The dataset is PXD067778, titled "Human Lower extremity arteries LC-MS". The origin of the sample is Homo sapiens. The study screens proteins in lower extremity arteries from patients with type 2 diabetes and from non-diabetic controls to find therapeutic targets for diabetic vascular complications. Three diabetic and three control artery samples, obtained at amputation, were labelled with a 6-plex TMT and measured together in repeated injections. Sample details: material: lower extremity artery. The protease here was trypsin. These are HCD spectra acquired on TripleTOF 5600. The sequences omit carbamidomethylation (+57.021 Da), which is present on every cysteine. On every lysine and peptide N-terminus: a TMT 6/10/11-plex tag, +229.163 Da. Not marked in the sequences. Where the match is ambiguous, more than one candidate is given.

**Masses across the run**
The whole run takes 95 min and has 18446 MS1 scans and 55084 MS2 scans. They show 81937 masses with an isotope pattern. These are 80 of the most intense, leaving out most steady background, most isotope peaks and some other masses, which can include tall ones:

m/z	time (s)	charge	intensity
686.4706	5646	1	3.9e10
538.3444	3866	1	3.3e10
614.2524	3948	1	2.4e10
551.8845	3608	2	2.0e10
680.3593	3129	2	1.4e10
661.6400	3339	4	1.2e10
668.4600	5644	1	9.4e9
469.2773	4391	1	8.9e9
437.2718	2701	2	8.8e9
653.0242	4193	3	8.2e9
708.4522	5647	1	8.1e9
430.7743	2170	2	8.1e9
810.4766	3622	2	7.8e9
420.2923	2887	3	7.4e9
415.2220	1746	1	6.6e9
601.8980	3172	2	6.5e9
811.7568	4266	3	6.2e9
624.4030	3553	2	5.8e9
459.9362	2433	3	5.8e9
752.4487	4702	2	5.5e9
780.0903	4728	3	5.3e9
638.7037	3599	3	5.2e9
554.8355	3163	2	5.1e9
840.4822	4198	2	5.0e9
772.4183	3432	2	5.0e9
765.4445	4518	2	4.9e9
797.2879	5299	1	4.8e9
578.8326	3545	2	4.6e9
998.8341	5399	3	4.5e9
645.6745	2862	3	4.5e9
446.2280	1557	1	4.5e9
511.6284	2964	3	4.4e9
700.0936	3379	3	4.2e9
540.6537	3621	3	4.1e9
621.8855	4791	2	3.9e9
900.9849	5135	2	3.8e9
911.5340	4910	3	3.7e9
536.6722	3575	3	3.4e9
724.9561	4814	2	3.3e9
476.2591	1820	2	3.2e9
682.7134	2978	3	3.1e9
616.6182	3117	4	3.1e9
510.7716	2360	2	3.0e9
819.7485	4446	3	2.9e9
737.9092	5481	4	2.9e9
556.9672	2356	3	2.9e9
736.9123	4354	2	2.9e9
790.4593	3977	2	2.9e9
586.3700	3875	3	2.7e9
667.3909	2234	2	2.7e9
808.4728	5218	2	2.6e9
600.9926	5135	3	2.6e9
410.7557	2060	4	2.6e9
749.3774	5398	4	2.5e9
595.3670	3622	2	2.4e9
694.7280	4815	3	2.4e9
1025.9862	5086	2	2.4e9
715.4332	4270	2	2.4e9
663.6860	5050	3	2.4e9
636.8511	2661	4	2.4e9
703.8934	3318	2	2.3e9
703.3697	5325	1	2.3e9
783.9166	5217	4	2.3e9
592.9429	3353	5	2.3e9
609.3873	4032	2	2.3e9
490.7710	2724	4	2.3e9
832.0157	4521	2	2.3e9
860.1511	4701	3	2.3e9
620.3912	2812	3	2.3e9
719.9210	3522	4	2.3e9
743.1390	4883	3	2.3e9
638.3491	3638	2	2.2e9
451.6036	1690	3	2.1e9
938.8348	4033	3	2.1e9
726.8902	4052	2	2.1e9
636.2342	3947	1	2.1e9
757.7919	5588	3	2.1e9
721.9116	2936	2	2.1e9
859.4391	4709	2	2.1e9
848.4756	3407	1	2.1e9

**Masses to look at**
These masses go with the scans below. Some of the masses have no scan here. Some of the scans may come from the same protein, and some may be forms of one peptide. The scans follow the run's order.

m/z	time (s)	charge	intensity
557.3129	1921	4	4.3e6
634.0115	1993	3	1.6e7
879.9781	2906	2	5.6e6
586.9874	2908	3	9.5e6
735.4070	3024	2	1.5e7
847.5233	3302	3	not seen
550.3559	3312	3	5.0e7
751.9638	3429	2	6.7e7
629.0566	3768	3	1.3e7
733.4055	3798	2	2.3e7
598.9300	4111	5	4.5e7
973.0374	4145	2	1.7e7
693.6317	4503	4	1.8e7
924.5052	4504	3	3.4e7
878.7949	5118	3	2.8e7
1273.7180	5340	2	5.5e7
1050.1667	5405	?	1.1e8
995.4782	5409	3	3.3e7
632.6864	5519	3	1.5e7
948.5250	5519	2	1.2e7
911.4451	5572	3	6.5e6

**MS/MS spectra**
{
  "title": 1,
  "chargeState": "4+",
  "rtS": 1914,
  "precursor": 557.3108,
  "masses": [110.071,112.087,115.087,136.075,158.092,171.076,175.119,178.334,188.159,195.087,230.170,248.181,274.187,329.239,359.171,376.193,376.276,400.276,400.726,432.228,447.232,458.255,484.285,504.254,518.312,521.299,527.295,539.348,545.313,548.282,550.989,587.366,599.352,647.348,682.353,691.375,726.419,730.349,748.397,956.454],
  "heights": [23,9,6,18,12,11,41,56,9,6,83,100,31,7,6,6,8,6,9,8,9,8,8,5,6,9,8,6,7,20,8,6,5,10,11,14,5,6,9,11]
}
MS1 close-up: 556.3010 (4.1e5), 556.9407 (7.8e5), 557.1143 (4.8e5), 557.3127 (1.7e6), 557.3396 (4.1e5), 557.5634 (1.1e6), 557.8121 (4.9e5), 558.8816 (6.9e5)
Candidate peptides:
#1 AVREDKGTYTVTASNR: secure
Source protein: Titin (TTN, Q8WZ42)
Marked peaks:
- 175.119: y1
- 376.193: y3
- 447.232: y4
- 548.282: y5
- 647.348: y6
- 748.397: y7
- 400.276: b2
- 400.726: b5(2+)
- 527.295: b10(3+)
- 158.092: y1-NH3
- 359.171: y3-NH3
- 539.348: b3-NH3
- 599.352: b7-NH3(2+)
- 112.087: immonium R-NH3
- 136.075: immonium Y
- 230.170: intact tag

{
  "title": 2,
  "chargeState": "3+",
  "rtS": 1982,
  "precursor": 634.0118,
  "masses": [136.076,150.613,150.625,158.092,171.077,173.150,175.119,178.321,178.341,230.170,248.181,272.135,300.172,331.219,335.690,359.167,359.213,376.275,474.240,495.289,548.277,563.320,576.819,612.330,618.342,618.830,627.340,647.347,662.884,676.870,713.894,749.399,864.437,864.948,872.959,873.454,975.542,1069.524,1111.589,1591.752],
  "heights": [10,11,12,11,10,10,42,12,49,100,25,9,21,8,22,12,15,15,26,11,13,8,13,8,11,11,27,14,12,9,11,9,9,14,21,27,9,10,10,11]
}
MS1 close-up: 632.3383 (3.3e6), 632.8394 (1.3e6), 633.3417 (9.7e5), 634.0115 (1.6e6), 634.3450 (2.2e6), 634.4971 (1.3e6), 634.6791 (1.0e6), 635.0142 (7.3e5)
Against scan 1, the neutral mass is about 326.20 Da lighter. The peaks in common include scan 1's y1, y5 and y6.
Candidate peptides:
#1 EDKGTYTVTASNR: secure
Source protein: Titin (TTN, Q8WZ42)
Marked peaks:
- 175.119: y1
- 548.277: y5
- 647.347: y6
- 1069.524: y10
- 713.894: y11(2+)
- 359.213: b1
- 474.240: b2
- 495.289: b5(2+)
- 576.819: b6(2+)
- 627.340: b7(2+)
- 676.870: b8(2+)
- 158.092: y1-NH3
- 272.135: y2-NH3
- 359.167: y3-NH3
- 618.342: b7-H2O(2+)
- 618.830: b7-NH3(2+)
- 331.219: a1
- 136.076: immonium Y
- 230.170: intact tag

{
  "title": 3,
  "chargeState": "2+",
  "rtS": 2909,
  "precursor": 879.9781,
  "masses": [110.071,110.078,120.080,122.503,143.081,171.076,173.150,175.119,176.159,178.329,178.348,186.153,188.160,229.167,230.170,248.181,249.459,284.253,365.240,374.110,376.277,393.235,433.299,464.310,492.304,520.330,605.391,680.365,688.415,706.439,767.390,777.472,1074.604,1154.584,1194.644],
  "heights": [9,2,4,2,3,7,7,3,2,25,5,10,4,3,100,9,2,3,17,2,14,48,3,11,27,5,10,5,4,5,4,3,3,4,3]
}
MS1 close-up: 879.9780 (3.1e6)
Candidate peptides:
#1 YVITATNSCGSK: secure
Source protein: Titin (TTN, Q8WZ42)
Marked peaks:
- 376.277: y1
- 520.330: y3
- 680.365: y4
- 767.390: y5
- 1154.584: y9
- 393.235: b1
- 492.304: b2
- 605.391: b3
- 706.439: b4
- 777.472: b5
- 688.415: b4-H2O
- 365.240: a1
- 464.310: a2
- 230.170: intact tag

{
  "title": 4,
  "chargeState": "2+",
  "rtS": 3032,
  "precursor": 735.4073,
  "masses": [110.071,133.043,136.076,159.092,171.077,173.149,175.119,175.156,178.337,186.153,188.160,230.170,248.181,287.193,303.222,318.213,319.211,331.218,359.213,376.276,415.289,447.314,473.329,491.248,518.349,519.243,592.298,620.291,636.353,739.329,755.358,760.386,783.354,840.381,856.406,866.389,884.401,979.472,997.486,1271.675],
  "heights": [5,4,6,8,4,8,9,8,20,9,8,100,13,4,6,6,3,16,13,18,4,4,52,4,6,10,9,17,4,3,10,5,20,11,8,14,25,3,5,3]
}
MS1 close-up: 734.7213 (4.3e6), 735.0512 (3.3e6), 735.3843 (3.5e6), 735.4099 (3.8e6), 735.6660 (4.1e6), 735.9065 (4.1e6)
Candidate peptides:
#1 ECTYTIPK: secure
Source protein: Titin (TTN, Q8WZ42)
Marked peaks:
- 376.276: y1
- 473.329: y2
- 359.213: b1
- 519.243: b2
- 620.291: b3
- 783.354: b4
- 884.401: b5
- 997.486: b6
- 866.389: b5-H2O
- 979.472: b6-H2O
- 331.218: a1
- 491.248: a2
- 592.298: a3
- 755.358: a4
- 856.406: a5
- 133.043: immonium C(cam)
- 136.076: immonium Y
- 230.170: intact tag

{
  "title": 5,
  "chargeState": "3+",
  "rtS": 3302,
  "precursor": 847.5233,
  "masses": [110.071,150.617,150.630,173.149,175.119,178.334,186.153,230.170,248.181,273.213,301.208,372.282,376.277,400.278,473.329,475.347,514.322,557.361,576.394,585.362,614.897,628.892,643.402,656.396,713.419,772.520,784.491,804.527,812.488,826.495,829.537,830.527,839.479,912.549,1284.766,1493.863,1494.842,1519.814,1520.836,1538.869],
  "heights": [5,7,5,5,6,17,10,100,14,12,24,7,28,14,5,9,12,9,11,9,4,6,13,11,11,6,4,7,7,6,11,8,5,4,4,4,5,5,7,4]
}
Candidate peptides:
#1 AVNAAGVSKPSATVGPVTVK: probable
Source protein: Titin (TTN, Q8WZ42)
Marked peaks:
- 376.277: y1
- 475.347: y2
- 576.394: y3
- 772.520: y5
- 829.537: y6
- 1284.766: y11
- 301.208: b1
- 400.278: b2
- 514.322: b3
- 585.362: b4
- 656.396: b5
- 713.419: b6
- 812.488: b7
- 628.892: b9(2+)
- 273.213: a1
- 372.282: a2
- 557.361: a4
- 784.491: a7
- 230.170: intact tag

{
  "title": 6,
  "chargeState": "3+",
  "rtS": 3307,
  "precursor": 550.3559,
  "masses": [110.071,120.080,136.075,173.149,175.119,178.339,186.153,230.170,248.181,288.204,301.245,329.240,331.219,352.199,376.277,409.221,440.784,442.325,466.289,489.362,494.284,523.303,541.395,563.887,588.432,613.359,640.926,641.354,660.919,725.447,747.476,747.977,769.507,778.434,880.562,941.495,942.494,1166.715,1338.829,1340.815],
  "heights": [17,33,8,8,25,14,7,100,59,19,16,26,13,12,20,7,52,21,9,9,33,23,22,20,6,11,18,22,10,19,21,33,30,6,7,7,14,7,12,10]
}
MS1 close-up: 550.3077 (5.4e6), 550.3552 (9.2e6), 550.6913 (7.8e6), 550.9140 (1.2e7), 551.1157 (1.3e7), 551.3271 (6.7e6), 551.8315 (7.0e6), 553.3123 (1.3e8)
Candidate peptides:
#1 VLVLDKPGPPR: secure
Source protein: Titin (TTN, Q8WZ42)
Marked peaks:
- 175.119: y1
- 523.303: y5
- 880.562: y6
- 440.784: y6(2+)
- 660.919: y10(2+)
- 329.240: b1
- 442.325: b2
- 541.395: b3
- 769.507: b5
- 563.887: b6(2+)
- 640.926: b8(2+)
- 352.199: y3-NH3
- 409.221: y4-NH3
- 301.245: a1
- 230.170: intact tag

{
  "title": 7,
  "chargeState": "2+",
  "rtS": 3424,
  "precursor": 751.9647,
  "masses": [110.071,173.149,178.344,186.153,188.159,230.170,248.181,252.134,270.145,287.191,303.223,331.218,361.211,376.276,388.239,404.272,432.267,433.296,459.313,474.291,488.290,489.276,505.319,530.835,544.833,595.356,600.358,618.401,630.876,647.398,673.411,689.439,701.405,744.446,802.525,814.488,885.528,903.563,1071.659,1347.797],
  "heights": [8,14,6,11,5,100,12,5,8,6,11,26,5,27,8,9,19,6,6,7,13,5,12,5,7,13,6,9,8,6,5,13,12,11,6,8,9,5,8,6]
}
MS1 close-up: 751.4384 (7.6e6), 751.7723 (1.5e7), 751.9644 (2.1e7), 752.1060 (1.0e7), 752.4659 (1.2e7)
Candidate peptides:
#1 TTPATLALEK: secure
Source protein: Titin (TTN, Q8WZ42)
Marked peaks:
- 376.276: y1
- 505.319: y2
- 618.401: y3
- 689.439: y4
- 802.525: y5
- 1071.659: y8
- 331.218: b1
- 432.267: b2
- 600.358: b4
- 701.405: b5
- 814.488: b6
- 885.528: b7
- 488.290: y2-NH3
- 303.223: a1
- 404.272: a2
- 673.411: a5
- 252.134: int(TPA-H2O)
- 270.145: int(TPA)
- 230.170: intact tag

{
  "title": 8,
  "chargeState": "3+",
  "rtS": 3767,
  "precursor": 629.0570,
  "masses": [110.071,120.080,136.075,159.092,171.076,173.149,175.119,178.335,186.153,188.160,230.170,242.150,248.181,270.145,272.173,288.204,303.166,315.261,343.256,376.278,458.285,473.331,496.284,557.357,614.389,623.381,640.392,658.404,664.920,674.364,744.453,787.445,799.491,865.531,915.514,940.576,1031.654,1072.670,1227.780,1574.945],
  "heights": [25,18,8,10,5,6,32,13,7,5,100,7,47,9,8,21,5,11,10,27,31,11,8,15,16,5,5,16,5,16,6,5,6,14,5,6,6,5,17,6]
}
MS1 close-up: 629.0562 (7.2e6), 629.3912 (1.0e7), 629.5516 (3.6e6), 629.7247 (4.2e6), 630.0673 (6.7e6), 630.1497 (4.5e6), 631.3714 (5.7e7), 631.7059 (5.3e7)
Candidate peptides:
#1 IDVTPVGSKLEIR: secure
Source protein: Titin (TTN, Q8WZ42)
Marked peaks:
- 175.119: y1
- 288.204: y2
- 1031.654: y7
- 1227.780: y9
- 614.389: y9(2+)
- 664.920: y10(2+)
- 343.256: b1
- 458.285: b2
- 557.357: b3
- 658.404: b4
- 799.491: b11(2+)
- 640.392: b4-H2O
- 315.261: a1
- 623.381: prec-NH3(3+)
- 230.170: intact tag

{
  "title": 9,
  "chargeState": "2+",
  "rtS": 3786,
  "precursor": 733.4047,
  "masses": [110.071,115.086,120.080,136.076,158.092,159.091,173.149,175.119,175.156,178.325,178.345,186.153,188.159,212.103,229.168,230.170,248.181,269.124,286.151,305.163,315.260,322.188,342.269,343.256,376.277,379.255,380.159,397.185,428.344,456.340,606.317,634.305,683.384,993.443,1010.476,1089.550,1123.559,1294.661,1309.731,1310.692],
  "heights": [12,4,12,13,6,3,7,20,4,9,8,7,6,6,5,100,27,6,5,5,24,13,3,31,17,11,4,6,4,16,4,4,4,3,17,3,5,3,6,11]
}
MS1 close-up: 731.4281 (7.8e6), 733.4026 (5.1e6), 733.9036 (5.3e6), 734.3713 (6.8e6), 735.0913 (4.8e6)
Candidate peptides:
#1 LIPNGQYEFR: probable
Source protein: Titin (TTN, Q8WZ42)
Marked peaks:
- 175.119: y1
- 322.188: y2
- 1010.476: y8
- 1123.559: y9
- 343.256: b1
- 456.340: b2
- 158.092: y1-NH3
- 305.163: y2-NH3
- 993.443: y8-NH3
- 315.260: a1
- 428.344: a2
- 269.124: int(PNG)
- 397.185: int(PNGQ)
- 120.080: immonium F
- 136.076: immonium Y
- 230.170: intact tag

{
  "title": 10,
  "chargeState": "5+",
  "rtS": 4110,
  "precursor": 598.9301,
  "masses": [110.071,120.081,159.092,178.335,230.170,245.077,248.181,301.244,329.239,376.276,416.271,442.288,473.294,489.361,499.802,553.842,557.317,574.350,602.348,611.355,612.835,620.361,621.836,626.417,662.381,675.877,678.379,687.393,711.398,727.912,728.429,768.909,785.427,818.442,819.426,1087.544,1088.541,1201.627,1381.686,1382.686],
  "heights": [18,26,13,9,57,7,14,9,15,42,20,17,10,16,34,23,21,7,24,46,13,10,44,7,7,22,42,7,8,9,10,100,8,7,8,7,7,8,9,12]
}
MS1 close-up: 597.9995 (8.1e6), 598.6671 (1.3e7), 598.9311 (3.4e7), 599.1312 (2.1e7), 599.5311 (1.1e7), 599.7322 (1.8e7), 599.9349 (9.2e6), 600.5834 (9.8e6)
Candidate peptides:
#1 VSWFKDEADVLEDDRTHIK: secure
Source protein: Titin (TTN, Q8WZ42)
Marked peaks:
- 376.276: y1
- 489.361: y2
- 626.417: y3
- 442.288: y5(2+)
- 499.802: y6(2+)
- 557.317: y7(2+)
- 621.836: y8(2+)
- 678.379: y9(2+)
- 727.912: y10(2+)
- 785.427: y11(2+)
- 329.239: b1
- 416.271: b2
- 602.348: b3
- 553.842: b5(2+)
- 611.355: b6(2+)
- 675.877: b7(2+)
- 711.398: b8(2+)
- 768.909: b9(2+)
- 818.442: b10(2+)
- 612.835: y8-H2O(2+)
- 301.244: a1
- 574.350: a3
- 245.077: int(DE)
- 473.294: int(KD)
- 620.361: int(FKD)
- 110.071: immonium H
- 120.081: immonium F
- 159.092: immonium W
- 230.170: intact tag

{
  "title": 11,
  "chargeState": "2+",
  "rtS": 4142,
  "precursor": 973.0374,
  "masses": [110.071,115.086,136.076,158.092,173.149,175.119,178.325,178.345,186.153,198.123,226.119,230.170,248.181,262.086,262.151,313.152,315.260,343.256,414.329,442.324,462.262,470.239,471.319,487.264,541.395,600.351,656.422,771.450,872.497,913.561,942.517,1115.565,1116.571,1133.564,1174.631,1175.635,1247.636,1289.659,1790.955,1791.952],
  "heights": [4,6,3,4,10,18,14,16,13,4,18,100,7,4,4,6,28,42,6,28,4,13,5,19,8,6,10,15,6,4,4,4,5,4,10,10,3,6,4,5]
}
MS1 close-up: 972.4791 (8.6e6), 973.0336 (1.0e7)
Candidate peptides:
#1 LVVDDTCTLVIPQSR: secure
Source protein: Titin (TTN, Q8WZ42)
Marked peaks:
- 175.119: y1
- 262.151: y2
- 487.264: y4
- 600.351: y5
- 1174.631: y10
- 1289.659: y11
- 343.256: b1
- 442.324: b2
- 541.395: b3
- 656.422: b4
- 771.450: b5
- 872.497: b6
- 158.092: y1-NH3
- 470.239: y4-NH3
- 1115.565: b8-H2O
- 315.260: a1
- 414.329: a2
- 198.123: int(PQ-CO)
- 226.119: int(PQ)
- 262.086: int(TC)
- 313.152: int(PQS)
- 230.170: intact tag
- 1116.571: b8-H2O iso1
- 1175.635: y10 iso1

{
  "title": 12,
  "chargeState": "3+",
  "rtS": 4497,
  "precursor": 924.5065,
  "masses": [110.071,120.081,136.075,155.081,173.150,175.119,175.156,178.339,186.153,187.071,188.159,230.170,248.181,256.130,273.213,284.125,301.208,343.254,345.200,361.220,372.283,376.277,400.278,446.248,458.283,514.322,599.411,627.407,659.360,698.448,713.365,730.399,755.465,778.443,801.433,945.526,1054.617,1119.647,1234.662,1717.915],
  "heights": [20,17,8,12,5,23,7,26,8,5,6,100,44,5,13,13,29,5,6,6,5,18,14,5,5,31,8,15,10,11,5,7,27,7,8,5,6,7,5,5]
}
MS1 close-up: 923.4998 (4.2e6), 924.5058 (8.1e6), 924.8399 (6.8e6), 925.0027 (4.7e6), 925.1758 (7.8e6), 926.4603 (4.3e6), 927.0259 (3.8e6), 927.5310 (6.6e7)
Candidate peptides:
#1 AVNIAGIGEPGEVTDVIEMKDR: secure
Source protein: Titin (TTN, Q8WZ42)
Marked peaks:
- 175.119: y1
- 778.443: y4
- 1119.647: y7
- 1234.662: y8
- 1717.915: y13
- 301.208: b1
- 400.278: b2
- 514.322: b3
- 627.407: b4
- 698.448: b5
- 755.465: b6
- 1054.617: b9
- 659.360: y9-H2O(2+)
- 273.213: a1
- 372.283: a2
- 599.411: a4
- 284.125: int(GEP)
- 230.170: intact tag

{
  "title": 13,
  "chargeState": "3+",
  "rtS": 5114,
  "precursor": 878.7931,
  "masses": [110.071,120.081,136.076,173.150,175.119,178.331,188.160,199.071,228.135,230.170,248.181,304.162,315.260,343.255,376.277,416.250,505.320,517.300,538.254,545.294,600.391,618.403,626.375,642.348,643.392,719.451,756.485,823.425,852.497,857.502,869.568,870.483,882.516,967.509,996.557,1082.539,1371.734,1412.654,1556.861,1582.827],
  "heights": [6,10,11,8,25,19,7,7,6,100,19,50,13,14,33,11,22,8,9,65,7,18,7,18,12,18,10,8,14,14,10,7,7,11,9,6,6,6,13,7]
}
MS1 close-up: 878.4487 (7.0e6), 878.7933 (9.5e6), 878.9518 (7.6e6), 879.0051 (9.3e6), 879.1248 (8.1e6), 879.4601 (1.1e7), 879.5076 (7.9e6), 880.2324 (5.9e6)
Candidate peptides:
#1 WEPPLDDGGSEIINYTLEK: secure
Source protein: Titin (TTN, Q8WZ42)
Marked peaks:
- 376.277: y1
- 505.320: y2
- 618.403: y3
- 719.451: y4
- 882.516: y5
- 996.557: y6
- 416.250: b1
- 545.294: b2
- 642.348: b3
- 967.509: b6
- 1082.539: b7
- 1412.654: b11
- 600.391: y3-H2O
- 517.300: a2
- 228.135: int(IN)
- 538.254: int(PPLDD)
- 136.076: immonium Y
- 230.170: intact tag

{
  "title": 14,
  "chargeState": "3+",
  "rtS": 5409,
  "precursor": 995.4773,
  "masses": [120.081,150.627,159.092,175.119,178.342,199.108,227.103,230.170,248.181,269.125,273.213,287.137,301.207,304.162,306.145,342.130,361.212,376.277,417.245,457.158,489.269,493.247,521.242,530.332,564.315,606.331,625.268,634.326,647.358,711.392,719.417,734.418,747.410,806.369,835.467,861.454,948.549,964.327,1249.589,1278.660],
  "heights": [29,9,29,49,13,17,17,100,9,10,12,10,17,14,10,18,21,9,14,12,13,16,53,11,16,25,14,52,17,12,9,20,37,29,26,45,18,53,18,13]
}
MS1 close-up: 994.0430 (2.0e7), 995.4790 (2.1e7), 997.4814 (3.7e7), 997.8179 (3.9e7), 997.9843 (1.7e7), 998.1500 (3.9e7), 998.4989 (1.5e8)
Candidate peptides:
#1 MCLLNWSDPEDDGGSEITGFIIER selected as M+1: secure
Source protein: Titin (TTN, Q8WZ42)
Marked peaks:
- 175.119: y1
- 304.162: y2
- 417.245: y3
- 530.332: y4
- 734.418: y6
- 835.467: y7
- 948.549: y8
- 1278.660: y12
- 361.212: b1
- 521.242: b2
- 634.326: b3
- 747.410: b4
- 861.454: b5
- 1249.589: b8
- 287.137: y2-NH3
- 493.247: a2
- 606.331: a3
- 719.417: a4
- 199.108: int(PE-CO)
- 227.103: int(PE)
- 306.145: int(TGF)
- 342.130: int(DPE)
- 457.158: int(DPED)
- 120.081: immonium F
- 159.092: immonium W
- 230.170: intact tag

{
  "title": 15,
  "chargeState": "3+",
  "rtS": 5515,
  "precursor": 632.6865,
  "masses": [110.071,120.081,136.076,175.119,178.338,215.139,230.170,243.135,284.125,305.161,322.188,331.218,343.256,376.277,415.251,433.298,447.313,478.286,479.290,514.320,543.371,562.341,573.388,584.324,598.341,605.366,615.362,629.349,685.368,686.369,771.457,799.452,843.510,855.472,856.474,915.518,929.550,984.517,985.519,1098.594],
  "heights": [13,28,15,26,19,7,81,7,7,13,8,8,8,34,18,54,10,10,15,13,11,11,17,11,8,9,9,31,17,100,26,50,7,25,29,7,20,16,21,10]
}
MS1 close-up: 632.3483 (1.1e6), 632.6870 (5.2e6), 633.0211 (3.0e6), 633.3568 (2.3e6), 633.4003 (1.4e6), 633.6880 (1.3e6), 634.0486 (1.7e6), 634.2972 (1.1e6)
Candidate peptides:
#1 ANVDGLLEGLTYVFR: secure
Source protein: Titin (TTN, Q8WZ42)
Marked peaks:
- 175.119: y1
- 322.188: y2
- 584.324: y4
- 685.368: y5
- 855.472: y7
- 984.517: y8
- 415.251: b2
- 514.320: b3
- 629.349: b4
- 686.369: b5
- 799.452: b6
- 1098.594: b9
- 305.161: y2-NH3
- 771.457: a6
- 215.139: int(LT)
- 243.135: int(LE)
- 120.081: immonium F
- 136.076: immonium Y
- 230.170: intact tag

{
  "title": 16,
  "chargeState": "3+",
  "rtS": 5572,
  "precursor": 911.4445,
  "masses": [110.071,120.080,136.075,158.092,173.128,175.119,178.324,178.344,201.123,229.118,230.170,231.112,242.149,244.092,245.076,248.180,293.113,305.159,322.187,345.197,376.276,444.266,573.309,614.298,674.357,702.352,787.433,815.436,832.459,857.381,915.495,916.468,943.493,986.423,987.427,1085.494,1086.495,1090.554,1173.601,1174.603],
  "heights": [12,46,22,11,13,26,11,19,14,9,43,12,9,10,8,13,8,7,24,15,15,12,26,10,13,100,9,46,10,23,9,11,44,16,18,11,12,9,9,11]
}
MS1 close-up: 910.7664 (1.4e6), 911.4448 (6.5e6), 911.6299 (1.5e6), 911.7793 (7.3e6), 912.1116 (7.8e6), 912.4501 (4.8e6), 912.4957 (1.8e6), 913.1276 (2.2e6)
Candidate peptides:
#1 DVEELQFTVEDLVEGGEYEFR: secure
Source protein: Titin (TTN, Q8WZ42)
Marked peaks:
- 175.119: y1
- 322.187: y2
- 614.298: y4
- 857.381: y7
- 986.423: y8
- 1085.494: y9
- 345.197: b1
- 444.266: b2
- 573.309: b3
- 702.352: b4
- 815.436: b5
- 943.493: b6
- 1090.554: b7
- 158.092: y1-NH3
- 305.159: y2-NH3
- 1173.601: b8-H2O
- 674.357: a4
- 915.495: a6
- 173.128: int(TV-CO)
- 201.123: int(TV)
- 229.118: int(VE)
- 242.149: int(LQ)
- 244.092: int(EGG)
- 245.076: int(ED)
- 293.113: int(EY)
- 120.080: immonium F
- 136.075: immonium Y
- 230.170: intact tag
- 987.427: y8 iso1
- 1086.495: y9 iso1
- 1174.603: b8-H2O iso1

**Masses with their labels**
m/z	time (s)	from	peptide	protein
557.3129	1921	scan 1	AVREDKGTYTVTASNR	TTN
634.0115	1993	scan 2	EDKGTYTVTASNR	TTN
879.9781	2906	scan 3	YVITATNSCGSK	TTN
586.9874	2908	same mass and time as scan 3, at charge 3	YVITATNSCGSK	TTN
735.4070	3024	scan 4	ECTYTIPK	TTN
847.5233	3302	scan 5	AVNAAGVSKPSATVGPVTVK	TTN
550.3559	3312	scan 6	VLVLDKPGPPR	TTN
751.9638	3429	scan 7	TTPATLALEK	TTN
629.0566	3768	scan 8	IDVTPVGSKLEIR	TTN
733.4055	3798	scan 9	LIPNGQYEFR	TTN
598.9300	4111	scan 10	VSWFKDEADVLEDDRTHIK	TTN
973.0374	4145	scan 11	LVVDDTCTLVIPQSR	TTN
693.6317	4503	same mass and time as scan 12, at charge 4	AVNIAGIGEPGEVTDVIEMKDR	TTN
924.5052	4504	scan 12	AVNIAGIGEPGEVTDVIEMKDR	TTN
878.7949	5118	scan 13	WEPPLDDGGSEIINYTLEK	TTN
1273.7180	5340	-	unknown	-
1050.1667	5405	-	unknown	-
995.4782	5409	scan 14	MCLLNWSDPEDDGGSEITGFIIER selected as M+1	TTN
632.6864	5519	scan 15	ANVDGLLEGLTYVFR	TTN
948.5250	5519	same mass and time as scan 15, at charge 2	ANVDGLLEGLTYVFR	TTN
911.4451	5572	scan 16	DVEELQFTVEDLVEGGEYEFR	TTN

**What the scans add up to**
- Scans 1, 2, 3, 4, 5, 6, 7, 8, 9, 10, 11, 12, 13, 14, 15 and 16: 16 peptides of Titin (TTN, Q8WZ42). These scans cover residues 15749-15767, 15888-15902, 16101-16112, 16139-16162, 16394-16409, 16490-16499, 16997-17017, 17020-17039, 17100-17114, 17200-17207, 17424-17445, 17777-17805, 18192-18204 and 18231-18241 of its 34350 residues.